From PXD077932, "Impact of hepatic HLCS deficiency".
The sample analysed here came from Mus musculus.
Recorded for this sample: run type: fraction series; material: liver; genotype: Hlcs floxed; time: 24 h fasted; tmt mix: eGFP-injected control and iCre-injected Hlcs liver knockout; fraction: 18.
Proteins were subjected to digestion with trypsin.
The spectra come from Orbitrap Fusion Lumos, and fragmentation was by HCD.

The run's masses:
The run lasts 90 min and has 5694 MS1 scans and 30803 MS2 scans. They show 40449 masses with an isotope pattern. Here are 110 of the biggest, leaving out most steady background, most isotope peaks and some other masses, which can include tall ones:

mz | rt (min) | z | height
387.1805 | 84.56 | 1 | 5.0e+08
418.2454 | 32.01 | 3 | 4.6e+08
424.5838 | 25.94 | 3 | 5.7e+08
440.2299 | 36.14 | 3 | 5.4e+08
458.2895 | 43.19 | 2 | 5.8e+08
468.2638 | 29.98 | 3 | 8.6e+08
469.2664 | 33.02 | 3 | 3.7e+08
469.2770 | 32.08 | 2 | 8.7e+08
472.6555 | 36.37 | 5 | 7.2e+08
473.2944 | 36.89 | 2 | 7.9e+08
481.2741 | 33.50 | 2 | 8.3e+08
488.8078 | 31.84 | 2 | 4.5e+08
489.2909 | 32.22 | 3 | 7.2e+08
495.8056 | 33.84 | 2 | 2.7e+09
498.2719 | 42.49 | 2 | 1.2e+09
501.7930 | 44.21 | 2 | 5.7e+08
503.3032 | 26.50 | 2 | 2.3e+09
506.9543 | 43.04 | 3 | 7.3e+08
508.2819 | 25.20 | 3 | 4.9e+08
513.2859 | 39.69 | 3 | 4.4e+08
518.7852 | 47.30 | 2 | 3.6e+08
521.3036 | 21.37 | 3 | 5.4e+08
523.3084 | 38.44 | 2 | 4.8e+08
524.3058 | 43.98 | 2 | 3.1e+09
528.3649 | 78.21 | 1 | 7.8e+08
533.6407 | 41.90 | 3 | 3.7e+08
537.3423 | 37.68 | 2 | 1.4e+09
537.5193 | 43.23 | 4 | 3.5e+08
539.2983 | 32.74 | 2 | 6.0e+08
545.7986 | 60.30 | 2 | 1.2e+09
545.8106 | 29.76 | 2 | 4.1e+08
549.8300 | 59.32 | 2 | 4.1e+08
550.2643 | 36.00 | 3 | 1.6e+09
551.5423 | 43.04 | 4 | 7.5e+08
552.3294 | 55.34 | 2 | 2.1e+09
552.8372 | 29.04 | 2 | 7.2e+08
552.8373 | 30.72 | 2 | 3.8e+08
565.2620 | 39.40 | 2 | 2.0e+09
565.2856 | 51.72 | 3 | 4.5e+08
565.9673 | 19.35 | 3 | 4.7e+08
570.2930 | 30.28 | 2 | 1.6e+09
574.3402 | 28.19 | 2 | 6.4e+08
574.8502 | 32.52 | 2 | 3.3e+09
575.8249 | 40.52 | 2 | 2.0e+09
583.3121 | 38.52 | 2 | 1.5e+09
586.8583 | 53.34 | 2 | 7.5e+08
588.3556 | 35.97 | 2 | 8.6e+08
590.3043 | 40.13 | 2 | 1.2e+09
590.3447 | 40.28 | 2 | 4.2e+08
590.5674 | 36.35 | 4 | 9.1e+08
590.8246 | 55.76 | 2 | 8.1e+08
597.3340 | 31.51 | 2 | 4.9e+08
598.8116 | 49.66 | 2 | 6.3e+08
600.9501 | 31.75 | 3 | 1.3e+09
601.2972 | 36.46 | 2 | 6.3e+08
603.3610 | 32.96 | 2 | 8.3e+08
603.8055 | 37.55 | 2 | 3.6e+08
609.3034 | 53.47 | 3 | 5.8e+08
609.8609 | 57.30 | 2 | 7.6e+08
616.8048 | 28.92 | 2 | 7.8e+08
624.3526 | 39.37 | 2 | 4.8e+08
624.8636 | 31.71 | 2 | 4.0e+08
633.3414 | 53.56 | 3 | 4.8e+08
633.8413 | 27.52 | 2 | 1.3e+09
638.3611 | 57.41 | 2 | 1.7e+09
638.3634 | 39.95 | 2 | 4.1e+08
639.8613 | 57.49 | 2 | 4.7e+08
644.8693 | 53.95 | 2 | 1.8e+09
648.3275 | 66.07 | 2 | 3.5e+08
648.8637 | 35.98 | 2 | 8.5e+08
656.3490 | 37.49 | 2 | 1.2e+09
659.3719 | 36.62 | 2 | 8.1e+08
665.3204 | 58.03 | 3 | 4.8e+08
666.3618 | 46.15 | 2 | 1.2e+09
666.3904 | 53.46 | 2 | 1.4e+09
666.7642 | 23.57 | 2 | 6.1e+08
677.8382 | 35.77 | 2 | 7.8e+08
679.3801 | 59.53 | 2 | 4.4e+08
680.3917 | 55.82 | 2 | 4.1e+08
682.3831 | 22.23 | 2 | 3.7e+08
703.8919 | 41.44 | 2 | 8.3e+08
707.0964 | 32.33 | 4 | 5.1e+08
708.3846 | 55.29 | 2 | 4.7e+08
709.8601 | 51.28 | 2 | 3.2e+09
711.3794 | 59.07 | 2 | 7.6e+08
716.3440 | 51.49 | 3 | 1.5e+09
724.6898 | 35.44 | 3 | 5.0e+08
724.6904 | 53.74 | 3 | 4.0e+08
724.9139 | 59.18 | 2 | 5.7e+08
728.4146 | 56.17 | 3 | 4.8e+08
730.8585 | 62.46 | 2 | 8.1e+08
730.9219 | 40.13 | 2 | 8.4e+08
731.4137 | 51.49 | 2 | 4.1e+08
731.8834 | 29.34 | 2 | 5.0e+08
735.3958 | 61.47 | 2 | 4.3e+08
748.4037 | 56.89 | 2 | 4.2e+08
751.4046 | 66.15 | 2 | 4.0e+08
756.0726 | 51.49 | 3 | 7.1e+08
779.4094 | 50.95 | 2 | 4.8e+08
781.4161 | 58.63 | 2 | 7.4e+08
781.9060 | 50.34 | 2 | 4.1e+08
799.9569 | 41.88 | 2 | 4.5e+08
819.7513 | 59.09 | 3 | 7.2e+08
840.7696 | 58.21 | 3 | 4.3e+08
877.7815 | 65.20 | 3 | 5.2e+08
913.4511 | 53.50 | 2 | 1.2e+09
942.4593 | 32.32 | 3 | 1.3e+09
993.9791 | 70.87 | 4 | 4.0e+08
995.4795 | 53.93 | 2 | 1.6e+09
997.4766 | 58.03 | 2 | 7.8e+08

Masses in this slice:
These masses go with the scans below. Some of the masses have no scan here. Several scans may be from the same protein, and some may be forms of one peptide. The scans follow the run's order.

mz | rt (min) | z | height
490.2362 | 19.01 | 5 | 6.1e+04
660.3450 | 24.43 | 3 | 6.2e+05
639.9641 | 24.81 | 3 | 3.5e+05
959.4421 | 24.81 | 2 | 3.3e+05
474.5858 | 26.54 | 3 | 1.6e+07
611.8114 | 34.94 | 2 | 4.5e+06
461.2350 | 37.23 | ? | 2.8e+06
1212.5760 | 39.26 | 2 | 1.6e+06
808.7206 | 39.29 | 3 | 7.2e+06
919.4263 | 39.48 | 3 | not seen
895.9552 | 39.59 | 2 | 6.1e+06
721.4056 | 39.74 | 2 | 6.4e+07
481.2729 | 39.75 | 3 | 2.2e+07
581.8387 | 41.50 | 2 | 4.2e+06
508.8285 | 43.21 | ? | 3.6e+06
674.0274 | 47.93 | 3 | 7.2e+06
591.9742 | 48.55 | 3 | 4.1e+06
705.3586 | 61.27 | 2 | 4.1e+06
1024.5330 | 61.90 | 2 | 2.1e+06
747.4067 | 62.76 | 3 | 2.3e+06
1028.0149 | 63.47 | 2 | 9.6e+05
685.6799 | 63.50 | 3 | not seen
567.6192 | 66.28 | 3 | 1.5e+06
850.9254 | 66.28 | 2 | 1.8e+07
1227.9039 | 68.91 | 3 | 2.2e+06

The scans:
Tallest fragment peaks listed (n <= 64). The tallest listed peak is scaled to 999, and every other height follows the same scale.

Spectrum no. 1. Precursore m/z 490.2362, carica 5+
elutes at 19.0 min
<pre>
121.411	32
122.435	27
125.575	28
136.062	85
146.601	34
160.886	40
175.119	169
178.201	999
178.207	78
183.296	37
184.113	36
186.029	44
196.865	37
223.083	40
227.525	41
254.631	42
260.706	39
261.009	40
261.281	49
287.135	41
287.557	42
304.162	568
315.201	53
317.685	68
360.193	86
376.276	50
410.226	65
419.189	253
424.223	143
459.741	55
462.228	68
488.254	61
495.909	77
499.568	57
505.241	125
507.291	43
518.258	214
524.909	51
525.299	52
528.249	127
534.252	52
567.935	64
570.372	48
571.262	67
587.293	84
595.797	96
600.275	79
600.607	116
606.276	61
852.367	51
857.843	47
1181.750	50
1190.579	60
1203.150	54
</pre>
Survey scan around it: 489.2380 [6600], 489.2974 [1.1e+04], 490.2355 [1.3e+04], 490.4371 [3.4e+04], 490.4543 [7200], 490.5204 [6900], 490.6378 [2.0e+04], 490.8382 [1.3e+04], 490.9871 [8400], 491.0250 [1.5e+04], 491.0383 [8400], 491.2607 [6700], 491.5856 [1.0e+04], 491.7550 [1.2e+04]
Fragment matches:
m/z 175.12: y1
m/z 304.16: y2
m/z 419.19: y3
m/z 518.26: y4
m/z 525.30: b3
m/z 360.19: b5++
m/z 424.22: b6++
m/z 459.74: b7++
m/z 488.25: b8++
m/z 1190.58: b10
m/z 595.80: b10++
m/z 462.23: b12+++
m/z 505.24: b13+++
m/z 534.25: b14+++
m/z 606.28: b16+++
m/z 287.14: y2-NH3
m/z 507.29: b3-H2O
Leading candidate: (tmt)-GHTHGQAGSQHGESESIVDER
Confidence: 99%
Protein: Filaggrin-2 (FLG2, Q5D862, Homo sapiens), a common contaminant

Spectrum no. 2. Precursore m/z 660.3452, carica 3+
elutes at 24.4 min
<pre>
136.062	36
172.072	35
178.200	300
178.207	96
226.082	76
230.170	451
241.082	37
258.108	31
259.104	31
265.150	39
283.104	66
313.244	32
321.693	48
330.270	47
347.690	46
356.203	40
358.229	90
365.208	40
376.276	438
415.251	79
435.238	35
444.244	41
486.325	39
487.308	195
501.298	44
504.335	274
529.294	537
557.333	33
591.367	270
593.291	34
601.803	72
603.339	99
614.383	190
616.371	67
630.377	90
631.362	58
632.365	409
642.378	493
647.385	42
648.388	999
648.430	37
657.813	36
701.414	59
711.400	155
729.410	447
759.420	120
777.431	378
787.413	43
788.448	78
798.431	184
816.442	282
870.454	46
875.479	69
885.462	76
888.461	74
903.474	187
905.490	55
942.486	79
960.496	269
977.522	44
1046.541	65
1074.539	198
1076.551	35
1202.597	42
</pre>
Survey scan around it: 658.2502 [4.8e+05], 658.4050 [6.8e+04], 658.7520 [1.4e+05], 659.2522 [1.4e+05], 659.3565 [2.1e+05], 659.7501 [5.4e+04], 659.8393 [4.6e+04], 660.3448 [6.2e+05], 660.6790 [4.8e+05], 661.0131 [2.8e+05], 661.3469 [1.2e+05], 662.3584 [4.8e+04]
Fragment matches:
m/z 376.28: y1
m/z 504.34: y2
m/z 591.37: y3
m/z 648.39: y4
m/z 777.43: y5
m/z 905.49: y6
m/z 1076.55: y8
m/z 358.23: b1
m/z 415.25: b2
m/z 529.29: b3
m/z 642.38: b4
m/z 729.41: b5
m/z 816.44: b6
m/z 903.47: b7
m/z 960.50: b8
m/z 1074.54: b9
m/z 1202.60: b10
m/z 486.33: y2-H2O
m/z 487.31: y2-NH3
m/z 630.38: y4-H2O
m/z 631.36: y4-NH3
m/z 759.42: y5-H2O
m/z 888.46: y6-NH3
m/z 444.24: y6-H2O++
m/z 711.40: b5-H2O
m/z 798.43: b6-H2O
m/z 885.46: b7-H2O
m/z 942.49: b8-H2O
m/z 501.30: a3
m/z 614.38: a4
m/z 701.41: a5
m/z 788.45: a6
m/z 875.48: a7
m/z 1046.54: a9
m/z 172.07: internal-GN
m/z 258.11: internal-QE
m/z 259.10: internal-SGN
m/z 230.17: intact tag
Leading candidate: (tmt)-QGNLSSSGNQEGSQK(tmt)
Confidence: 99%
Protein: Filaggrin-2 (FLG2, Q5D862, Homo sapiens), a common contaminant

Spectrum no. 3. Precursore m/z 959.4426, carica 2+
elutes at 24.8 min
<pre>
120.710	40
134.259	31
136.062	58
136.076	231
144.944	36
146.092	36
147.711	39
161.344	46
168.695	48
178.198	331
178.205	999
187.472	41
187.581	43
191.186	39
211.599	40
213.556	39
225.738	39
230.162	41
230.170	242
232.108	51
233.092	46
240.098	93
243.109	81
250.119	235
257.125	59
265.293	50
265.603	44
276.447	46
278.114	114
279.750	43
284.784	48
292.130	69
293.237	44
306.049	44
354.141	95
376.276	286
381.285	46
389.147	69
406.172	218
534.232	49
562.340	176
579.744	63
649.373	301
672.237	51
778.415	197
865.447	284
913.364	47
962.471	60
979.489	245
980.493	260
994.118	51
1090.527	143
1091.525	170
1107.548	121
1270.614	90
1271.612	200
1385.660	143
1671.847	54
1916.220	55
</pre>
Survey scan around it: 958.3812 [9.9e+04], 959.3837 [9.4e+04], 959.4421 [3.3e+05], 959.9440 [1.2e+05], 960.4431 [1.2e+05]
Fragment matches:
m/z 376.28: y1
m/z 562.34: y3
m/z 649.37: y4
m/z 778.42: y5
m/z 865.45: y6
m/z 979.49: y7
m/z 1107.55: y8
m/z 1270.61: y9
m/z 278.11: b2
m/z 406.17: b3
m/z 534.23: b4
m/z 962.47: y7-NH3
m/z 1090.53: y8-NH3
m/z 389.15: b3-NH3
m/z 250.12: a2
m/z 243.11: internal-QN
m/z 257.13: internal-QQ
m/z 292.13: internal-YQ
m/z 136.08: imm Y
m/z 230.17: intact tag
m/z 980.49: y7 isotope
m/z 1091.53: y8-NH3 isotope
Leading candidate: NYQQNYQNSESGEK(tmt)
Confidence: 99%
Protein: Y-box-binding protein 1 (Ybx1, P62960)

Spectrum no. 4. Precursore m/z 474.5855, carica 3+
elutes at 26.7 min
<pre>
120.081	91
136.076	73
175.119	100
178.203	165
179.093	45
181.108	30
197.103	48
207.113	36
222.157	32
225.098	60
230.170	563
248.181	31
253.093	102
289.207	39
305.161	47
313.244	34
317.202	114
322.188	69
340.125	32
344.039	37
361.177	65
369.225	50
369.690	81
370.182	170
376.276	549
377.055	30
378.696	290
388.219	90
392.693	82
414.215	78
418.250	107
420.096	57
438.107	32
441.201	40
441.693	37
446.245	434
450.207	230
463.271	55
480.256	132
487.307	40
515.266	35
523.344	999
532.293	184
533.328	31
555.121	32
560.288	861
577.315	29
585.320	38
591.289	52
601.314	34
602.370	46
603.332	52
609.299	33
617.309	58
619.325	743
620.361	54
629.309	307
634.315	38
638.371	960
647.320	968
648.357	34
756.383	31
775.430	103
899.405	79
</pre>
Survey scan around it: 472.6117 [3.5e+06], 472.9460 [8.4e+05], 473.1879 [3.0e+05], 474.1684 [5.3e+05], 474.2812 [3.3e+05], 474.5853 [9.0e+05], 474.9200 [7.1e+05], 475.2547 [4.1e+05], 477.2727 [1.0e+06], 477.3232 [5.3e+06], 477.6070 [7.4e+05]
Fragment matches:
m/z 376.28: y1
m/z 523.34: y2
m/z 638.37: y3
m/z 775.43: y4
m/z 388.22: y4++
m/z 317.20: b1
m/z 446.25: b2
m/z 560.29: b3
m/z 647.32: b4
m/z 392.69: b5++
m/z 899.41: b6
m/z 450.21: b6++
m/z 620.36: y3-H2O
m/z 629.31: b4-H2O
m/z 441.20: b6-H2O++
m/z 441.69: b6-NH3++
m/z 289.21: a1
m/z 418.25: a2
m/z 532.29: a3
m/z 619.33: a4
m/z 197.10: internal-SH-CO
m/z 225.10: internal-SH
m/z 253.09: internal-HD
m/z 340.13: internal-SHD
m/z 120.08: imm F
m/z 230.17: intact tag
Leading candidate: (tmt)-SENSHDFK(tmt)
Confidence: 99%
Protein: LIM domain and actin-binding protein 1 (Lima1, Q9ERG0)

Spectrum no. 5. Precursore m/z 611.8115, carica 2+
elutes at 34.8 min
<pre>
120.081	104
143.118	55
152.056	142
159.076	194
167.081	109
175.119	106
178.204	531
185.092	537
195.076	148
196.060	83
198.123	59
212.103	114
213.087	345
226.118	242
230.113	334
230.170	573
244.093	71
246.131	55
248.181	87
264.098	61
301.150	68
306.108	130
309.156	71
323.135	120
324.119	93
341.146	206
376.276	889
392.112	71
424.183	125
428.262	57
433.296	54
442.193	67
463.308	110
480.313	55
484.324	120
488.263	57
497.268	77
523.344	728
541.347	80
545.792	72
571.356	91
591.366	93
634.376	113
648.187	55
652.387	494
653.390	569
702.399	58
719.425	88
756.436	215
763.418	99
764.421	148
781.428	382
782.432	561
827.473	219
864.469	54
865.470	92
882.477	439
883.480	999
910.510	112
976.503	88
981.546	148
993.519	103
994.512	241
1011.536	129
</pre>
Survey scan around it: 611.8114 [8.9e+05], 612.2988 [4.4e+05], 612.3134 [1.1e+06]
Fragment matches:
m/z 376.28: y1
m/z 523.34: y2
m/z 652.39: y3
m/z 781.43: y4
m/z 882.48: y5
m/z 213.09: b2
m/z 341.15: b3
m/z 442.19: b4
m/z 634.38: y3-H2O
m/z 763.42: y4-H2O
m/z 864.47: y5-H2O
m/z 195.08: b2-H2O
m/z 323.14: b3-H2O
m/z 324.12: b3-NH3
m/z 424.18: b4-H2O
m/z 185.09: a2
m/z 198.12: internal-PQ-CO
m/z 212.10: internal-QT-H2O
m/z 226.12: internal-PQ
m/z 230.11: internal-QT
m/z 120.08: imm F
m/z 230.17: intact tag
Leading candidate: DPQTEEFK(tmt)
Confidence: 99%
Protein: 17S U2 SnRNP complex component HTATSF1 (Htatsf1, Q8BGC0)

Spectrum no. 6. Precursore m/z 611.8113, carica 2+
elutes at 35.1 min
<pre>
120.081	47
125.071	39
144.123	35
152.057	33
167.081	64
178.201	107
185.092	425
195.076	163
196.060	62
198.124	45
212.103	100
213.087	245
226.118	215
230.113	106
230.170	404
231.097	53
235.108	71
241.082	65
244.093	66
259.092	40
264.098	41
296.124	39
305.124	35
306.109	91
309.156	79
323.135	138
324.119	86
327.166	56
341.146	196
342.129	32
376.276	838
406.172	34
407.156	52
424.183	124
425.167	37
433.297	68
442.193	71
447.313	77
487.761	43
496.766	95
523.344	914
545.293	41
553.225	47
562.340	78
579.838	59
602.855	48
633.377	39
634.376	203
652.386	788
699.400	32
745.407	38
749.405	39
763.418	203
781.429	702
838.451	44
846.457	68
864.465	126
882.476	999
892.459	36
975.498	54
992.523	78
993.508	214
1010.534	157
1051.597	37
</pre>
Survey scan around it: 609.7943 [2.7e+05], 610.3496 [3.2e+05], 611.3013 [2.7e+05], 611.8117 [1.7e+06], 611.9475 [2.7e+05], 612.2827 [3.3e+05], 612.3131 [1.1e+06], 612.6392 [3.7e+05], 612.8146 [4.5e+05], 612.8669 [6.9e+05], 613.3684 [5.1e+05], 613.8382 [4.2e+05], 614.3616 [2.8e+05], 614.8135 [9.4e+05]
The same precursor as scan 5 and at about the same time. The peaks in common include scan 5's b2, b3, b4, y1, y2, y3, y4 and y5.
Fragment matches:
m/z 376.28: y1
m/z 523.34: y2
m/z 652.39: y3
m/z 781.43: y4
m/z 882.48: y5
m/z 1010.53: y6
m/z 213.09: b2
m/z 341.15: b3
m/z 442.19: b4
m/z 634.38: y3-H2O
m/z 763.42: y4-H2O
m/z 864.47: y5-H2O
m/z 992.52: y6-H2O
m/z 993.51: y6-NH3
m/z 496.77: y6-H2O++
m/z 545.29: y7-H2O++
m/z 195.08: b2-H2O
m/z 323.14: b3-H2O
m/z 324.12: b3-NH3
m/z 424.18: b4-H2O
m/z 425.17: b4-NH3
m/z 553.23: b5-H2O
m/z 185.09: a2
m/z 198.12: internal-PQ-CO
m/z 212.10: internal-QT-H2O
m/z 226.12: internal-PQ
m/z 230.11: internal-QT
m/z 231.10: internal-TE
m/z 241.08: internal-EE-H2O
m/z 259.09: internal-EE
m/z 309.16: internal-PQT-H2O
m/z 327.17: internal-PQT
m/z 120.08: imm F
m/z 230.17: intact tag
Leading candidate: DPQTEEFK(tmt)
Confidence: 99%
Protein: 17S U2 SnRNP complex component HTATSF1 (Htatsf1, Q8BGC0)

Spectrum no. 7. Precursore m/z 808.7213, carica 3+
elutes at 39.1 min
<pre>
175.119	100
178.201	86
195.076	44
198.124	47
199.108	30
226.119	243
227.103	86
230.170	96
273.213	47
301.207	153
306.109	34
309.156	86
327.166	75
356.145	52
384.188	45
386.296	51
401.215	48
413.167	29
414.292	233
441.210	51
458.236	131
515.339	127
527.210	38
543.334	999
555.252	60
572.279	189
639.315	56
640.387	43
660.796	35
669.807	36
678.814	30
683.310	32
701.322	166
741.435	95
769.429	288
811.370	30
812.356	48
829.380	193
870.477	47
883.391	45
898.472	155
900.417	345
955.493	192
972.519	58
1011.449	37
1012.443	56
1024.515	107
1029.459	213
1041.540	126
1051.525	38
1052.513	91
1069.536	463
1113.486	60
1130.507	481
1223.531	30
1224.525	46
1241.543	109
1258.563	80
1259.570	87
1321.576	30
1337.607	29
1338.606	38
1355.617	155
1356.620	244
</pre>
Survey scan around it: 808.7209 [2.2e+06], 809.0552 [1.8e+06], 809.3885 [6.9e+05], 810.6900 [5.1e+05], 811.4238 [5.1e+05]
Fragment matches:
m/z 175.12: y1
m/z 401.22: y3
m/z 458.24: y4
m/z 572.28: y5
m/z 701.32: y6
m/z 829.38: y7
m/z 900.42: y8
m/z 1029.46: y9
m/z 1130.51: y10
m/z 1258.56: y11
m/z 1355.62: y12
m/z 301.21: b1
m/z 414.29: b2
m/z 543.33: b3
m/z 640.39: b4
m/z 769.43: b5
m/z 898.47: b6
m/z 955.49: b7
m/z 1069.54: b8
m/z 384.19: y3-NH3
m/z 441.21: y4-NH3
m/z 555.25: y5-NH3
m/z 683.31: y6-H2O
m/z 811.37: y7-H2O
m/z 812.36: y7-NH3
m/z 883.39: y8-NH3
m/z 1011.45: y9-H2O
m/z 1113.49: y10-NH3
m/z 1241.54: y11-NH3
m/z 1337.61: y12-H2O
m/z 1051.53: b8-H2O
m/z 1052.51: b8-NH3
m/z 273.21: a1
m/z 386.30: a2
m/z 515.34: a3
m/z 741.44: a5
m/z 870.48: a6
m/z 1041.54: a8
m/z 198.12: internal-PQ-CO
m/z 199.11: internal-EP-CO
m/z 226.12: internal-PQ
m/z 227.10: internal-EP
m/z 309.16: internal-PQT-H2O
m/z 327.17: internal-PQT
m/z 356.15: internal-EPE
m/z 413.17: internal-PEEG
m/z 527.21: internal-PEEGN
m/z 230.17: intact tag
m/z 1259.57: y11 isotope
m/z 1338.61: y12-H2O isotope
m/z 1356.62: y12 isotope
Leading candidate: (tmt)-ALEPEEGNPQTEAQENGPER
Confidence: 99%
Protein: 17S U2 SnRNP complex component HTATSF1 (Htatsf1, Q8BGC0)

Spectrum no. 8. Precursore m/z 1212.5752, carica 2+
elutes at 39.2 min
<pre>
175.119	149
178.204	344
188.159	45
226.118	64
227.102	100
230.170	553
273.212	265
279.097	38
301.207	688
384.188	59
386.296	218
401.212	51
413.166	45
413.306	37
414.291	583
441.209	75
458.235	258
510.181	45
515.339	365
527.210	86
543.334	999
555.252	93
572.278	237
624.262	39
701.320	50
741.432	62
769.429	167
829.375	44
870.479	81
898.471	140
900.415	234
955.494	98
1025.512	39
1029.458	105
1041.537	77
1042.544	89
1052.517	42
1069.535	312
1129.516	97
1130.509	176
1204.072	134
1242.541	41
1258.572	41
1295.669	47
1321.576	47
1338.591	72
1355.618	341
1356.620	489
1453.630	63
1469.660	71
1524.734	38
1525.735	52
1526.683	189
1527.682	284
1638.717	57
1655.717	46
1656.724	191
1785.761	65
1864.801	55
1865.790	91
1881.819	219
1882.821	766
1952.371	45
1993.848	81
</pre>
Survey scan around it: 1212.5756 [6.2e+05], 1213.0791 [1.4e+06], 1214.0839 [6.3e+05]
Same neutral mass as scan 7, in a different charge state and at about the same time. The peaks in common include scan 7's y5, y6, y7, y8, y9, y10, y11 and y12.
Fragment matches:
m/z 175.12: y1
m/z 401.21: y3
m/z 458.24: y4
m/z 572.28: y5
m/z 701.32: y6
m/z 829.38: y7
m/z 900.42: y8
m/z 1029.46: y9
m/z 1130.51: y10
m/z 1258.57: y11
m/z 1355.62: y12
m/z 1469.66: y13
m/z 1526.68: y14
m/z 1655.72: y15
m/z 1881.82: y17
m/z 301.21: b1
m/z 414.29: b2
m/z 543.33: b3
m/z 769.43: b5
m/z 898.47: b6
m/z 955.49: b7
m/z 1069.54: b8
m/z 1524.73: b12
m/z 384.19: y3-NH3
m/z 441.21: y4-NH3
m/z 555.25: y5-NH3
m/z 1338.59: y12-NH3
m/z 1864.80: y17-NH3
m/z 1993.85: y18-NH3
m/z 1052.52: b8-NH3
m/z 273.21: a1
m/z 386.30: a2
m/z 515.34: a3
m/z 741.43: a5
m/z 870.48: a6
m/z 1041.54: a8
m/z 1204.07: p-NH3++
m/z 226.12: internal-PQ
m/z 227.10: internal-EP
m/z 413.17: internal-PEEG
m/z 527.21: internal-PEEGN
m/z 624.26: internal-PEEGNP
m/z 230.17: intact tag
m/z 1042.54: a8 isotope
m/z 1356.62: y12 isotope
m/z 1525.74: b12 isotope
m/z 1527.68: y14 isotope
m/z 1865.79: y17-NH3 isotope
Leading candidate: (tmt)-ALEPEEGNPQTEAQENGPER
Confidence: 99%
Protein: 17S U2 SnRNP complex component HTATSF1 (Htatsf1, Q8BGC0)

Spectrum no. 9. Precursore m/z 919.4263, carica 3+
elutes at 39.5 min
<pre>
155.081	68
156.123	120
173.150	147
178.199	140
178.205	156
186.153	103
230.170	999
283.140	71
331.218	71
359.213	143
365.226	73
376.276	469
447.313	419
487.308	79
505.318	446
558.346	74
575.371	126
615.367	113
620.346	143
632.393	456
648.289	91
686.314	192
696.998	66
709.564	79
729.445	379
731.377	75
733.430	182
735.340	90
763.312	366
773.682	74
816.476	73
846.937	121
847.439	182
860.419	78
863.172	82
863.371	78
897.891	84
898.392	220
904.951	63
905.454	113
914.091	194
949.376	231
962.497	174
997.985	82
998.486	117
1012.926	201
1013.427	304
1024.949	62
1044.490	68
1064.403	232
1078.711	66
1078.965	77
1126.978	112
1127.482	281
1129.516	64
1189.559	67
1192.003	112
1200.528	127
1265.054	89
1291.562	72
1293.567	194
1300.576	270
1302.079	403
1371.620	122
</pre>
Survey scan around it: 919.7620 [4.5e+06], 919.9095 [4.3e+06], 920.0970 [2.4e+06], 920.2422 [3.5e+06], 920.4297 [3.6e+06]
Fragment matches:
m/z 376.28: y1
m/z 505.32: y2
m/z 620.35: y3
m/z 733.43: y4
m/z 962.50: y6
m/z 846.94: y10++
m/z 359.21: b1
m/z 648.29: b3
m/z 763.31: b4
m/z 949.38: b6
m/z 1064.40: b7
m/z 897.89: b11++
m/z 487.31: y2-H2O
m/z 331.22: a1
m/z 731.38: internal-DK(tmt)EE
m/z 230.17: intact tag
m/z 847.44: y10++ isotope
Leading candidate: (tmt)-EC(cam)EDADDK(tmt)EEDNDIDEK(tmt)
Confidence: 99%
Protein: 17S U2 SnRNP complex component HTATSF1 (Htatsf1, Q8BGC0)

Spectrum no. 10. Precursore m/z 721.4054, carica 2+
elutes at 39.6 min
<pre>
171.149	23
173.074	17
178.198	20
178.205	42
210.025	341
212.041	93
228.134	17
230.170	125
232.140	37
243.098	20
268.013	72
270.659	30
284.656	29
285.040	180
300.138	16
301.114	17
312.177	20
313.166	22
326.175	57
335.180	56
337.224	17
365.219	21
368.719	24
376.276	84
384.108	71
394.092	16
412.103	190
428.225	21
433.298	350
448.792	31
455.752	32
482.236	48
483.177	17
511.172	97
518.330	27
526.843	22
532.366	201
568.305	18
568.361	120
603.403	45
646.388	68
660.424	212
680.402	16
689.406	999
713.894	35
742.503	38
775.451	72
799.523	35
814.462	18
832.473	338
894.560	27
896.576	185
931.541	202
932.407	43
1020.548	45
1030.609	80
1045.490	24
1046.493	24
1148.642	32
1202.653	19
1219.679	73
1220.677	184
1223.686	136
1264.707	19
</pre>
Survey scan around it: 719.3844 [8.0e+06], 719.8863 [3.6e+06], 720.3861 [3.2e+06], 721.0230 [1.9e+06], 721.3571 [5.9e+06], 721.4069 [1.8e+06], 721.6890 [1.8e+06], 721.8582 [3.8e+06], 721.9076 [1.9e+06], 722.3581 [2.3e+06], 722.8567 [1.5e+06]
Fragment matches:
m/z 376.28: y1
m/z 433.30: y2
m/z 532.37: y3
m/z 742.50: y5
m/z 799.52: y6
m/z 896.58: y7
m/z 448.79: y7++
m/z 526.84: y8++
m/z 243.10: b2
m/z 518.33: y8-NH3++
m/z 482.24: b4-CH4SO
m/z 689.41: p-CH4SO++
m/z 230.17: intact tag
Leading candidate: (ac)-AEM(ox)RPGPLVGK(tmt)
Confidence: 99%
Protein: Alpha-tocopherol transfer protein (Ttpa, Q8BWP5)

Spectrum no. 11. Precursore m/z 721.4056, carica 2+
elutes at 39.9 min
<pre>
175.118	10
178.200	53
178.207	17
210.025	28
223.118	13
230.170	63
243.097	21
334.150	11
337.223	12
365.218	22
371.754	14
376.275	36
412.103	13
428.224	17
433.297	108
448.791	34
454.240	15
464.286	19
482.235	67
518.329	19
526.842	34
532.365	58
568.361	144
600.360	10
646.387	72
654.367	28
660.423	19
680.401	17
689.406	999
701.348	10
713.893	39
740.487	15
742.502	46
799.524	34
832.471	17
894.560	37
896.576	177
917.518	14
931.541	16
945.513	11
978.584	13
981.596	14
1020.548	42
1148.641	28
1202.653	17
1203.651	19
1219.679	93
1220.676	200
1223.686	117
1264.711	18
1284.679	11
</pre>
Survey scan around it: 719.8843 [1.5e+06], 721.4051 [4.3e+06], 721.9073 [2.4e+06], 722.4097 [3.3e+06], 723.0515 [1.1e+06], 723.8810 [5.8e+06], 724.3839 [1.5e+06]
Same precursor as scan 10 and at about the same time. Recurring here: that scan's y1, y2, y3, y5, y6, y7, y7++ and y8++.
Fragment matches:
m/z 376.28: y1
m/z 433.30: y2
m/z 532.37: y3
m/z 742.50: y5
m/z 371.75: y5++
m/z 799.52: y6
m/z 896.58: y7
m/z 448.79: y7++
m/z 526.84: y8++
m/z 600.36: y9++
m/z 243.10: b2
m/z 518.33: y8-NH3++
m/z 568.36: y9-CH4SO++
m/z 482.24: b4-CH4SO
m/z 945.51: b9-CH4SO
m/z 689.41: p-CH4SO++
m/z 230.17: intact tag
Leading candidate: (ac)-AEM(ox)RPGPLVGK(tmt)
Confidence: 99%
Protein: Alpha-tocopherol transfer protein (Ttpa, Q8BWP5)

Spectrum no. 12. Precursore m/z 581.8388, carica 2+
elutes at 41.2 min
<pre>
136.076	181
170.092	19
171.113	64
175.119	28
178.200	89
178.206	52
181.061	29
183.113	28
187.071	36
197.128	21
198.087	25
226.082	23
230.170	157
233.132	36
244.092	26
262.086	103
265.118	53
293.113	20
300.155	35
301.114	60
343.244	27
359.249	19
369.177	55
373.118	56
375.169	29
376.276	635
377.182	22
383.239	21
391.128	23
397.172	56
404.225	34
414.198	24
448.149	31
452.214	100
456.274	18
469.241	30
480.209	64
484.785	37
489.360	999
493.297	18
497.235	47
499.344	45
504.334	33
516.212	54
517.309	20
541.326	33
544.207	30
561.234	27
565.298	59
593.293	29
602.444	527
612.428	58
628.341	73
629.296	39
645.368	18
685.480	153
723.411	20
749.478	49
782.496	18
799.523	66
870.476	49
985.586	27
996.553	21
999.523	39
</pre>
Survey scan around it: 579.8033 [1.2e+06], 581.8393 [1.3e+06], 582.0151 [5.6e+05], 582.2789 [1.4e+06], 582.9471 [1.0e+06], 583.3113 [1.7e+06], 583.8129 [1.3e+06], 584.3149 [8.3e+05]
Fragment matches:
m/z 376.28: y1
m/z 489.36: y2
m/z 602.44: y3
m/z 749.48: y4
m/z 171.11: b2
m/z 300.16: b3
m/z 414.20: b4
m/z 561.23: b5
m/z 359.25: y1-NH3
m/z 685.48: y4-CH4SO
m/z 799.52: y5-CH4SO
m/z 985.59: y7-CH4SO
m/z 397.17: b4-NH3
m/z 497.24: b5-CH4SO
m/z 544.21: b5-NH3
m/z 187.07: internal-GE
m/z 226.08: internal-EN-H2O
m/z 244.09: internal-EN
m/z 262.09: internal-NM(ox)
m/z 301.11: internal-GEN
m/z 373.12: internal-ENM(ox)-H2O
m/z 375.17: internal-NM(ox)I
m/z 391.13: internal-ENM(ox)
m/z 448.15: internal-GENM(ox)
m/z 230.17: intact tag
Leading candidate: LGENM(ox)ILK(tmt)
Confidence: 99%
Protein: Elongation factor Ts, mitochondrial (Tsfm, Q9CZR8)

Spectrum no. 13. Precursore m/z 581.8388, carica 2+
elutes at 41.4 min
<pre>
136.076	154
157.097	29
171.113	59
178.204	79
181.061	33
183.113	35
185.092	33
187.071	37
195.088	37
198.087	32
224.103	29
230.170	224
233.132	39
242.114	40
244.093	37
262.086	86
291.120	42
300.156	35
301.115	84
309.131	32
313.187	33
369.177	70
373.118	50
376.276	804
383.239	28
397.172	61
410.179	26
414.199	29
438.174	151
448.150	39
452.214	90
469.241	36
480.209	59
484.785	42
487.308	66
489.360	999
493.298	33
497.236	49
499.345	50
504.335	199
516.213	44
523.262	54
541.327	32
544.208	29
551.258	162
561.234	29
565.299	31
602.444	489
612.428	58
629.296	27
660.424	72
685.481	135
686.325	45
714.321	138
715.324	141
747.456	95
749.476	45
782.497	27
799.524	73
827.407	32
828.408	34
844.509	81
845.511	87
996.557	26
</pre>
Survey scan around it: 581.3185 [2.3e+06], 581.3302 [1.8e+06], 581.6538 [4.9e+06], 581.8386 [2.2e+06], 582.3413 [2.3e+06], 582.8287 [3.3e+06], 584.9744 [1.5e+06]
The same precursor as scan 12 and at about the same time. The peaks in common include that scan's b2, b3, b4, b5, y1, y2, y3 and y4.
Fragment matches:
m/z 376.28: y1
m/z 489.36: y2
m/z 602.44: y3
m/z 749.48: y4
m/z 171.11: b2
m/z 300.16: b3
m/z 414.20: b4
m/z 561.23: b5
m/z 685.48: y4-CH4SO
m/z 799.52: y5-CH4SO
m/z 397.17: b4-NH3
m/z 497.24: b5-CH4SO
m/z 544.21: b5-NH3
m/z 187.07: internal-GE
m/z 244.09: internal-EN
m/z 262.09: internal-NM(ox)
m/z 301.12: internal-GEN
m/z 448.15: internal-GENM(ox)
m/z 230.17: intact tag
Leading candidate: LGENM(ox)ILK(tmt)
Confidence: 99%
Protein: Elongation factor Ts, mitochondrial (Tsfm, Q9CZR8)

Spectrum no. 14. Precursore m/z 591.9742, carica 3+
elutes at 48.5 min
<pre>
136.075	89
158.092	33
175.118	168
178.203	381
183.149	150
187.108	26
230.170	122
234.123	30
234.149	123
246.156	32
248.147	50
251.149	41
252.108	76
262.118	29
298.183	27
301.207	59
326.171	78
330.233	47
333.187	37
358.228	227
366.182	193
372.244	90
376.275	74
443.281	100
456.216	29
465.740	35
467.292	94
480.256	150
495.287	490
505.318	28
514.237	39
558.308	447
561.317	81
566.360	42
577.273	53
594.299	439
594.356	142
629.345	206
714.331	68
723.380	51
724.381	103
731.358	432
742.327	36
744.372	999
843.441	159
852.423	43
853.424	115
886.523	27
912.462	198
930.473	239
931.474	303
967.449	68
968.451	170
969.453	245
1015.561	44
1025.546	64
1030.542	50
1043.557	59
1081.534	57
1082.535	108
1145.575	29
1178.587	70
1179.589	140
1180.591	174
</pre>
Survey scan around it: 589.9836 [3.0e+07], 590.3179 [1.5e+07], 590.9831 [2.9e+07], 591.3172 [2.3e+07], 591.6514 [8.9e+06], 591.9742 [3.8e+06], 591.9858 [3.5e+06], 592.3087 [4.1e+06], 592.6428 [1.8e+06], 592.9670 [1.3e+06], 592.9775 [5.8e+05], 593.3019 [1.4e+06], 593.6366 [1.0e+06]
Fragment matches:
m/z 175.12: y1
m/z 246.16: y2
m/z 333.19: y3
m/z 480.26: y4
m/z 594.30: y5
m/z 731.36: y6
m/z 366.18: y6++
m/z 931.47: y8
m/z 1030.54: y9
m/z 1145.58: y10
m/z 301.21: b1
m/z 372.24: b2
m/z 443.28: b3
m/z 558.31: b4
m/z 629.35: b5
m/z 744.37: b6
m/z 843.44: b7
m/z 930.47: b8
m/z 1043.56: b9
m/z 158.09: y1-NH3
m/z 577.27: y5-NH3
m/z 714.33: y6-NH3
m/z 912.46: b8-H2O
m/z 1025.55: b9-H2O
m/z 1015.56: a9
m/z 187.11: internal-VS
m/z 234.12: internal-NF-CO
m/z 251.15: internal-LH
m/z 252.11: internal-HN
m/z 262.12: internal-NF
m/z 230.17: intact tag
Leading candidate: (tmt)-AAADADVSLHNFSAR
Confidence: 99%
Protein: Proteasome assembly chaperone 4 (Psmg4, P0C7N9)
Likely also present: (tmt)-QHVPLDEYSANLR (3+), giving b2 495.29, b3 594.36, y6 723.38, y7 852.42, y8 967.45

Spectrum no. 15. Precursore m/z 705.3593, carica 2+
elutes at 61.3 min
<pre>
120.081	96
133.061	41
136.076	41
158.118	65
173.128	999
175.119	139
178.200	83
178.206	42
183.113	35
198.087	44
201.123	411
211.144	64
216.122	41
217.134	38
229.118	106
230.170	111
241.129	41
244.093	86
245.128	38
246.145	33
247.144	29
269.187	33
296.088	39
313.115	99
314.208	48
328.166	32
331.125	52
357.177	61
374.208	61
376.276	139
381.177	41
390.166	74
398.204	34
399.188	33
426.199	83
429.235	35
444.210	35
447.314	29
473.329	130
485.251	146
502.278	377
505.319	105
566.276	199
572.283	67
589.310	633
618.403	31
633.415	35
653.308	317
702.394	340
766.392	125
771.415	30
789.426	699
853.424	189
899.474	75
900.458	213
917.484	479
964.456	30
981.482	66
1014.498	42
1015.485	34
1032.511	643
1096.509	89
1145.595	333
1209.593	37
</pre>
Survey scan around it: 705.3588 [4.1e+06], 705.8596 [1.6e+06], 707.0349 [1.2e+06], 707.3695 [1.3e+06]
Fragment matches:
m/z 175.12: y1
m/z 566.28: y4
m/z 653.31: y5
m/z 766.39: y6
m/z 853.42: y7
m/z 981.48: y8
m/z 1096.51: y9
m/z 1209.59: y10
m/z 201.12: b2
m/z 314.21: b3
m/z 429.24: b4
m/z 502.28: y4-CH4SO
m/z 589.31: y5-CH4SO
m/z 702.39: y6-CH4SO
m/z 789.43: y7-CH4SO
m/z 917.48: y8-CH4SO
m/z 964.46: y8-NH3
m/z 1032.51: y9-CH4SO
m/z 1145.60: y10-CH4SO
m/z 183.11: b2-H2O
m/z 173.13: a2
m/z 313.12: internal-DQS-H2O
m/z 331.13: internal-DQS
m/z 357.18: internal-LDQ
m/z 444.21: internal-LDQS
m/z 120.08: imm F
Leading candidate: SILDQSISPFM(ox)R
Confidence: 98%
Protein: Sulfotransferase 1C2 (Sult1c2, Q9D939)

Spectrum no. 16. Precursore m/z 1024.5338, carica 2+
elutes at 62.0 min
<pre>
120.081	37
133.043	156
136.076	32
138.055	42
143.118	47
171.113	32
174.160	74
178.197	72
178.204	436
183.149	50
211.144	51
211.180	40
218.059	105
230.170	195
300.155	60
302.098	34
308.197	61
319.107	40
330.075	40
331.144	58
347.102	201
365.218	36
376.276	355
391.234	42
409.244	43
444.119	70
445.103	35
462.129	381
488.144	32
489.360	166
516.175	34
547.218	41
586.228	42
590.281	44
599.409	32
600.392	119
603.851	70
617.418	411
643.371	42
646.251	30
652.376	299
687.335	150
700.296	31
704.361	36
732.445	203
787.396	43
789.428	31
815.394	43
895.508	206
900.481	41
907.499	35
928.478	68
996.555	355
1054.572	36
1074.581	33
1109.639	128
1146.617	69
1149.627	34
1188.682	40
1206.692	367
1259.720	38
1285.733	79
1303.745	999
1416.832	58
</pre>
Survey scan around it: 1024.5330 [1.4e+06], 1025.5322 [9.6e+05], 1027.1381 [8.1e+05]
Fragment matches:
m/z 376.28: y1
m/z 489.36: y2
m/z 617.42: y3
m/z 732.45: y4
m/z 895.51: y5
m/z 996.56: y6
m/z 1109.64: y7
m/z 1206.69: y8
m/z 603.85: y8++
m/z 1303.75: y9
m/z 652.38: y9++
m/z 1416.83: y10
m/z 171.11: b2
m/z 331.14: b3
m/z 599.41: y3-H2O
m/z 600.39: y3-NH3
m/z 1188.68: y8-H2O
m/z 1285.73: y9-H2O
m/z 643.37: y9-H2O++
m/z 143.12: a2
m/z 183.15: internal-LP-CO
m/z 211.14: internal-LP
m/z 218.06: internal-C(cam)G
m/z 302.10: internal-GED
m/z 308.20: internal-LPP
m/z 347.10: internal-C(cam)GE
m/z 409.24: internal-PPLT
m/z 462.13: internal-C(cam)GED
m/z 590.28: internal-PLTYD
m/z 687.34: internal-PPLTYD
m/z 133.04: imm C(cam)
m/z 136.08: imm Y
m/z 230.17: intact tag
Leading candidate: AVC(cam)GEDLPPLTYDQLK(tmt)
Confidence: 99%
Protein: Lanosterol 14-alpha demethylase (Cyp51a1, Q8K0C4)

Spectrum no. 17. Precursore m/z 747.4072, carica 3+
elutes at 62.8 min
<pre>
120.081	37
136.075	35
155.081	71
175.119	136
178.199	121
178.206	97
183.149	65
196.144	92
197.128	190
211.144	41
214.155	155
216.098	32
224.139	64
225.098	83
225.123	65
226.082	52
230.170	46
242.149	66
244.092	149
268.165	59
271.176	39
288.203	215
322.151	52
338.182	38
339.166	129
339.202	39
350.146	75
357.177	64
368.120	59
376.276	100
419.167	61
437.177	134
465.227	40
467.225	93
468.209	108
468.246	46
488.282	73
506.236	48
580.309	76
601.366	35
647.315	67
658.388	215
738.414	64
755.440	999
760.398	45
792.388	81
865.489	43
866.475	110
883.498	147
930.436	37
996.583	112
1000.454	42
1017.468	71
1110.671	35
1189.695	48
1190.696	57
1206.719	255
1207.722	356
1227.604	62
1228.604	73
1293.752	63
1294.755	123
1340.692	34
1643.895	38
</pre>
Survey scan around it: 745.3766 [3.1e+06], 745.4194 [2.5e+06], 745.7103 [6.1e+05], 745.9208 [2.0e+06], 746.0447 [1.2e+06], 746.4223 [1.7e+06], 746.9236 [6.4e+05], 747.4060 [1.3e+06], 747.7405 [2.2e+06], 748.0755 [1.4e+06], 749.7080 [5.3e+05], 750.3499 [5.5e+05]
Fragment matches:
m/z 175.12: y1
m/z 288.20: y2
m/z 488.28: y4
m/z 601.37: y5
m/z 658.39: y6
m/z 755.44: y7
m/z 883.50: y8
m/z 996.58: y9
m/z 1206.72: y11
m/z 1293.75: y12
m/z 242.15: b2
m/z 271.18: y2-NH3
m/z 738.41: y7-NH3
m/z 865.49: y8-H2O
m/z 866.48: y8-NH3
m/z 1189.70: y11-NH3
m/z 224.14: b2-H2O
m/z 225.12: b2-NH3
m/z 338.18: b3-H2O
m/z 339.17: b3-NH3
m/z 467.23: b4-H2O
m/z 468.21: b4-NH3
m/z 580.31: b5-H2O
m/z 792.39: b7-H2O
m/z 930.44: b8-NH3
m/z 465.23: b8-H2O++
m/z 1017.47: b9-NH3
m/z 1227.60: b11-NH3
m/z 1340.69: b12-NH3
m/z 214.16: a2
m/z 155.08: internal-PG
m/z 183.15: internal-LP-CO
m/z 211.14: internal-LP
m/z 216.10: internal-NE-CO
m/z 225.10: internal-HS
m/z 226.08: internal-NE-H2O
m/z 244.09: internal-NE
m/z 268.17: internal-PGL
m/z 322.15: internal-HSP
m/z 339.20: internal-LQP
m/z 350.15: internal-PDH
m/z 357.18: internal-LNE
m/z 437.18: internal-PDHS
m/z 468.25: internal-PGLAE
m/z 647.32: internal-PDHSPL
m/z 1190.70: y11-NH3 isotope
m/z 1207.72: y11 isotope
m/z 1228.60: b11-NH3 isotope
Leading candidate: QLNELPDHSPLLQPGLAELR
Confidence: 99%
Protein: Alpha-tocopherol transfer protein (Ttpa, Q8BWP5)

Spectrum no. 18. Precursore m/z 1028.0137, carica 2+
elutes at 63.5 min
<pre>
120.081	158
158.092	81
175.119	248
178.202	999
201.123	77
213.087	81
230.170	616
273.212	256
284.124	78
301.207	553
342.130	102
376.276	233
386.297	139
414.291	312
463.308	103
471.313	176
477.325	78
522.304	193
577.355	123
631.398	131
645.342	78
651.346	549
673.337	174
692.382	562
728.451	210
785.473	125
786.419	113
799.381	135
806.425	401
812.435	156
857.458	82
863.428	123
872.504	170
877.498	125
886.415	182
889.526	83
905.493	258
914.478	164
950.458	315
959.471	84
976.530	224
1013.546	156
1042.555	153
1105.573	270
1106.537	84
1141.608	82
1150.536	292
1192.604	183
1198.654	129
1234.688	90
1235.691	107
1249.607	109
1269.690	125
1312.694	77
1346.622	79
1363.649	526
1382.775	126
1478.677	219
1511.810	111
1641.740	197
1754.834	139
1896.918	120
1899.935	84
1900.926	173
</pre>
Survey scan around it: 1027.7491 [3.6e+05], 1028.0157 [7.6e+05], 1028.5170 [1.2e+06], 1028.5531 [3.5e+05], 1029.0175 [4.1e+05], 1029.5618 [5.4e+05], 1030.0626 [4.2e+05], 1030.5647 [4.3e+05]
Fragment matches:
m/z 175.12: y1
m/z 522.30: y4
m/z 651.35: y5
m/z 863.43: y7
m/z 950.46: y8
m/z 1150.54: y10
m/z 1249.61: y11
m/z 1363.65: y12
m/z 1478.68: y13
m/z 1641.74: y14
m/z 1754.83: y15
m/z 301.21: b1
m/z 414.29: b2
m/z 577.36: b3
m/z 692.38: b4
m/z 806.43: b5
m/z 905.49: b6
m/z 976.53: b7
m/z 1105.57: b8
m/z 1192.60: b9
m/z 158.09: y1-NH3
m/z 1346.62: y12-NH3
m/z 273.21: a1
m/z 386.30: a2
m/z 877.50: a6
m/z 201.12: internal-LS
m/z 213.09: internal-PD
m/z 342.13: internal-PDE
m/z 120.08: imm F
m/z 230.17: intact tag
Leading candidate: (tmt)-ALYDNVAESPDELSFR
Confidence: 99%
Protein: Breast cancer anti-estrogen resistance protein 1 (Bcar1, Q61140)

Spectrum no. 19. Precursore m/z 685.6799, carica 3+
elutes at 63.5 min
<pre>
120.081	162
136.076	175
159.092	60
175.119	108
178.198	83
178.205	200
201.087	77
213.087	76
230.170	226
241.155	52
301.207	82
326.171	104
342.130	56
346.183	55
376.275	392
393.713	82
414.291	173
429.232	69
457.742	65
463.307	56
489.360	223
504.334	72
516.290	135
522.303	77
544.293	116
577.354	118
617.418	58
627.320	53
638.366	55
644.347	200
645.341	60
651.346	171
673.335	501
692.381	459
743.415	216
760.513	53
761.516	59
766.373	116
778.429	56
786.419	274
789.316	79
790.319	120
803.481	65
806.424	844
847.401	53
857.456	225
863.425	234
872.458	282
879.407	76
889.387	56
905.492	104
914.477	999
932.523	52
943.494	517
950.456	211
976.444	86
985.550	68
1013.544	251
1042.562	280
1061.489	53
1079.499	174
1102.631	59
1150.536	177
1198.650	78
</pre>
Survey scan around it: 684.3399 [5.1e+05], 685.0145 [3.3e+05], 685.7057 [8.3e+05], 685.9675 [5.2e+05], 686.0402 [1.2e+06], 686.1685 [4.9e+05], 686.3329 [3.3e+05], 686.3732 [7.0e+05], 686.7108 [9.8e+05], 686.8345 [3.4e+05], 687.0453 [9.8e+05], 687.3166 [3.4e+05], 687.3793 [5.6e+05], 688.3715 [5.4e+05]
Same neutral mass as scan 18, in a different charge state and at about the same time. The peaks in common include that scan's b5, b6, y1, y4, y5, y7, y8 and y10.
Fragment matches:
m/z 175.12: y1
m/z 522.30: y4
m/z 651.35: y5
m/z 766.37: y6
m/z 863.43: y7
m/z 950.46: y8
m/z 1079.50: y9
m/z 1150.54: y10
m/z 301.21: b1
m/z 414.29: b2
m/z 577.35: b3
m/z 692.38: b4
m/z 806.42: b5
m/z 905.49: b6
m/z 1061.49: y9-H2O
m/z 778.43: a5
m/z 342.13: internal-PDE
m/z 120.08: imm F
m/z 136.08: imm Y
m/z 230.17: intact tag
Leading candidate: (tmt)-ALYDNVAESPDELSFR
Confidence: 99%
Protein: Breast cancer anti-estrogen resistance protein 1 (Bcar1, Q61140)

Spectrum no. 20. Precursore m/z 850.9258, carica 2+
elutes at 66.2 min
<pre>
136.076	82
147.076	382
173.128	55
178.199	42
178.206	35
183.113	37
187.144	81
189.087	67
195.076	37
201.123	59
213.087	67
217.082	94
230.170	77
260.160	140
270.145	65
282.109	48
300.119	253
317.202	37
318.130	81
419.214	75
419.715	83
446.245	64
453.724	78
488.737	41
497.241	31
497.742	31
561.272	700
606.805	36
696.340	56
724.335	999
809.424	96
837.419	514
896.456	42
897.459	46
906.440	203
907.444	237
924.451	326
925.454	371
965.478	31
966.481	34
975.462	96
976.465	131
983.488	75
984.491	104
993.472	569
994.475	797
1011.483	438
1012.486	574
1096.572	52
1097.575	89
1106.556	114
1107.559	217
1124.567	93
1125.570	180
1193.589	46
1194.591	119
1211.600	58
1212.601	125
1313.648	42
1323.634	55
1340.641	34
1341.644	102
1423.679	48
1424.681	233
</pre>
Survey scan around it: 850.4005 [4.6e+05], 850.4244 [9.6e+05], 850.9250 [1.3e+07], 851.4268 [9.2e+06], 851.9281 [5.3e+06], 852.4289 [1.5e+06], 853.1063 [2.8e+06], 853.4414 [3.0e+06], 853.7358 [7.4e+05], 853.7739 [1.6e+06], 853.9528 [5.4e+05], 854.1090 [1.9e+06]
Fragment matches:
m/z 147.08: y1
m/z 260.16: y2
m/z 317.20: b1
m/z 446.25: b2
m/z 561.27: b3
m/z 724.34: b4
m/z 837.42: b5
m/z 924.45: b6
m/z 1011.48: b7
m/z 1124.57: b8
m/z 1211.60: b9
m/z 1340.64: b10
m/z 906.44: b6-H2O
m/z 993.47: b7-H2O
m/z 1106.56: b8-H2O
m/z 1193.59: b9-H2O
m/z 1423.68: b11-H2O
m/z 696.34: a4
m/z 809.42: a5
m/z 896.46: a6
m/z 983.49: a7
m/z 1096.57: a8
m/z 173.13: internal-LS-CO
m/z 183.11: internal-LS-H2O
m/z 189.09: internal-SE-CO
m/z 201.12: internal-LS
m/z 217.08: internal-SE
m/z 300.12: internal-SET-H2O
m/z 318.13: internal-SET
m/z 136.08: imm Y
m/z 230.17: intact tag
m/z 897.46: a6 isotope
m/z 925.45: b6 isotope
Leading candidate: (tmt)-SEDYLSSISETIQ
Confidence: 99%
Protein: Alpha-tocopherol transfer protein (Ttpa, Q8BWP5)

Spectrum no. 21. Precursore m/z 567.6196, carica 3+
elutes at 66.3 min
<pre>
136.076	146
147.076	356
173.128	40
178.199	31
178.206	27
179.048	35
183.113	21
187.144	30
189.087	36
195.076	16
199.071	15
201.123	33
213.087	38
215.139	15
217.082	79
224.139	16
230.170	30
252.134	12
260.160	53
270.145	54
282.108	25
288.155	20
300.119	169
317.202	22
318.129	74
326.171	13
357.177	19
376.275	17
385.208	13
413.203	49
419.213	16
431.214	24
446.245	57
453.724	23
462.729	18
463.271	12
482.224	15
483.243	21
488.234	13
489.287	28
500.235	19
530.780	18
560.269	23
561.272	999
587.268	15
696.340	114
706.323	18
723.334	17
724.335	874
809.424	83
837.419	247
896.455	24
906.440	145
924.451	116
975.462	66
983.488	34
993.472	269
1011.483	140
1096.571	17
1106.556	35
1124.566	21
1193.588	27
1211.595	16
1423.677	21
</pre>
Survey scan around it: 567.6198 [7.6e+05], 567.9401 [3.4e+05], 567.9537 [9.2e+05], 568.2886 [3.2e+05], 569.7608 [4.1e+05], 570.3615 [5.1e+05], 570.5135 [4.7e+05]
Same neutral mass as scan 20, in a different charge state and at about the same time. Shared peaks include scan 20's b4, b5, b6, b7, b8, b9, y1 and y2.
Fragment matches:
m/z 147.08: y1
m/z 260.16: y2
m/z 317.20: b1
m/z 446.25: b2
m/z 561.27: b3
m/z 724.34: b4
m/z 837.42: b5
m/z 924.45: b6
m/z 1011.48: b7
m/z 1124.57: b8
m/z 1211.60: b9
m/z 706.32: b4-H2O
m/z 906.44: b6-H2O
m/z 993.47: b7-H2O
m/z 1106.56: b8-H2O
m/z 1193.59: b9-H2O
m/z 1423.68: b11-H2O
m/z 696.34: a4
m/z 809.42: a5
m/z 896.46: a6
m/z 983.49: a7
m/z 1096.57: a8
m/z 173.13: internal-LS-CO
m/z 183.11: internal-LS-H2O
m/z 187.14: internal-TI-CO
m/z 189.09: internal-SE-CO
m/z 199.07: internal-SE-H2O
m/z 201.12: internal-LS
m/z 215.14: internal-TI
m/z 217.08: internal-SE
m/z 270.15: internal-LSS-H2O
m/z 288.16: internal-LSS
m/z 300.12: internal-SET-H2O
m/z 318.13: internal-SET
m/z 431.21: internal-ISET
m/z 136.08: imm Y
m/z 230.17: intact tag
Leading candidate: (tmt)-SEDYLSSISETIQ
Confidence: 99%
Protein: Alpha-tocopherol transfer protein (Ttpa, Q8BWP5)

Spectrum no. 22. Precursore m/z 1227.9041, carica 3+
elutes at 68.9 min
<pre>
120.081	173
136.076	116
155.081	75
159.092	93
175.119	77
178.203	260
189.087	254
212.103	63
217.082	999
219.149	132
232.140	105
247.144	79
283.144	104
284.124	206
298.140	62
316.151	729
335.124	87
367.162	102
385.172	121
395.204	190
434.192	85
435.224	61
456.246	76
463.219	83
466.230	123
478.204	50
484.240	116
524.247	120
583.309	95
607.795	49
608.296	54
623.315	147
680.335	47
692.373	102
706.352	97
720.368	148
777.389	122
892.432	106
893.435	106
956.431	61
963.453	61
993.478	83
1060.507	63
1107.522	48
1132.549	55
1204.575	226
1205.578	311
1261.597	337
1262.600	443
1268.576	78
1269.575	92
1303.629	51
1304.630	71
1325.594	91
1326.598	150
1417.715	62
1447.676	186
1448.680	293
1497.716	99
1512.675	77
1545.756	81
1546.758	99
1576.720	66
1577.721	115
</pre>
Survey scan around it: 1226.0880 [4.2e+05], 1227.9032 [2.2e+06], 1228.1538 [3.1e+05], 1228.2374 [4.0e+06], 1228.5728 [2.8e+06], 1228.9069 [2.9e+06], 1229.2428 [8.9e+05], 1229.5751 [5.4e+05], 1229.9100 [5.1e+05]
Fragment matches:
m/z 175.12: y1
m/z 232.14: y2
m/z 395.20: y3
m/z 524.25: y4
m/z 623.32: y5
m/z 956.43: y7
m/z 1268.58: y10
m/z 1325.59: y11
m/z 963.45: y16++
m/z 217.08: b2
m/z 316.15: b3
m/z 463.22: b4
m/z 706.35: y6-CH4SO
m/z 892.43: y7-CH4SO
m/z 993.48: y8-CH4SO
m/z 1107.52: y9-CH4SO
m/z 1204.58: y10-CH4SO
m/z 1261.60: y11-CH4SO
m/z 1576.72: y13-CH4SO
m/z 298.14: b3-H2O
m/z 1447.68: b27-H2O++
m/z 189.09: a2
m/z 435.22: a4
m/z 212.10: internal-GPG
m/z 284.12: internal-PGE
m/z 385.17: internal-PGET
m/z 484.24: internal-PGETV
m/z 583.31: internal-PGETVV
m/z 120.08: imm F
m/z 136.08: imm Y
m/z 159.09: imm W
m/z 893.44: y7-CH4SO isotope
m/z 1205.58: y10-CH4SO isotope
m/z 1262.60: y11-CH4SO isotope
m/z 1269.58: y10 isotope
m/z 1577.72: y13-CH4SO isotope
Leading candidate: SEVFYPGETVVHGPGEATALEWGPNTWM(ox)VEYGR
Confidence: 85%
Protein: Sigma non-opioid intracellular receptor 1 (Sigmar1, O55242)

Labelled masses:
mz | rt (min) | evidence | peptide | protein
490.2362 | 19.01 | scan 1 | (tmt)-GHTHGQAGSQHGESESIVDER | FLG2 of Homo sapiens, a contaminant
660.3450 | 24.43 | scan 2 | (tmt)-QGNLSSSGNQEGSQK(tmt) | FLG2 of Homo sapiens, a contaminant
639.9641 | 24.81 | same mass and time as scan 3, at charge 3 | NYQQNYQNSESGEK(tmt) | Ybx1
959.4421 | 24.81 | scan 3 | NYQQNYQNSESGEK(tmt) | Ybx1
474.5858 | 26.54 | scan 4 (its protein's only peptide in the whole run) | (tmt)-SENSHDFK(tmt) | Lima1 (rests on one peptide)
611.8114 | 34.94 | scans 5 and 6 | DPQTEEFK(tmt) | Htatsf1
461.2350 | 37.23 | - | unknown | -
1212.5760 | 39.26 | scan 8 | (tmt)-ALEPEEGNPQTEAQENGPER | Htatsf1
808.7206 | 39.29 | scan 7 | (tmt)-ALEPEEGNPQTEAQENGPER | Htatsf1
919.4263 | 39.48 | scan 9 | (tmt)-EC(cam)EDADDK(tmt)EEDNDIDEK(tmt) | Htatsf1
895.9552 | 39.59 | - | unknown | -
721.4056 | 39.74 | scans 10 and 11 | (ac)-AEM(ox)RPGPLVGK(tmt) | Ttpa
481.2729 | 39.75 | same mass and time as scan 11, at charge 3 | (ac)-AEM(ox)RPGPLVGK(tmt) | Ttpa
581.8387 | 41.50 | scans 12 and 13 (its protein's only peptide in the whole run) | LGENM(ox)ILK(tmt) | Tsfm (rests on one peptide)
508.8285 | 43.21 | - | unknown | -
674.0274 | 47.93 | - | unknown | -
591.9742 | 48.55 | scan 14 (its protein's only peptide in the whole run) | (tmt)-AAADADVSLHNFSAR | Psmg4 (rests on one peptide)
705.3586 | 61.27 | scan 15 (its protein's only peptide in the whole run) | SILDQSISPFM(ox)R | Sult1c2 (rests on one peptide)
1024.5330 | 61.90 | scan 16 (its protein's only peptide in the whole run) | AVC(cam)GEDLPPLTYDQLK(tmt) | Cyp51a1 (rests on one peptide)
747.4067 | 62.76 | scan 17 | QLNELPDHSPLLQPGLAELR | Ttpa
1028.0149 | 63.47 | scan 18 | (tmt)-ALYDNVAESPDELSFR | Bcar1
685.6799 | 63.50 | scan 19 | (tmt)-ALYDNVAESPDELSFR | Bcar1
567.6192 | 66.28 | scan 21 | (tmt)-SEDYLSSISETIQ | Ttpa
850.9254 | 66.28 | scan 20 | (tmt)-SEDYLSSISETIQ | Ttpa
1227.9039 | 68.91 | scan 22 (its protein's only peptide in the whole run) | SEVFYPGETVVHGPGEATALEWGPNTWM(ox)VEYGR | Sigmar1 (rests on one peptide)

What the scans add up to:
- Scans 1 and 2: 2 peptides of Filaggrin-2 (FLG2, Q5D862, Homo sapiens), a common contaminant. These scans cover residues 165-179 and 1823-1843 of its 2391 residues.
- Scans 5, 6, 7, 8 and 9: 3 peptides of 17S U2 SnRNP complex component HTATSF1 (Htatsf1, Q8BGC0). These scans cover residues 163-170, 481-500 and 658-674 of its 757 residues.
- Scans 10, 11, 17, 20 and 21: 3 peptides of Alpha-tocopherol transfer protein (Ttpa, Q8BWP5). These scans cover residues 2-32 and 266-278 of its 278 residues.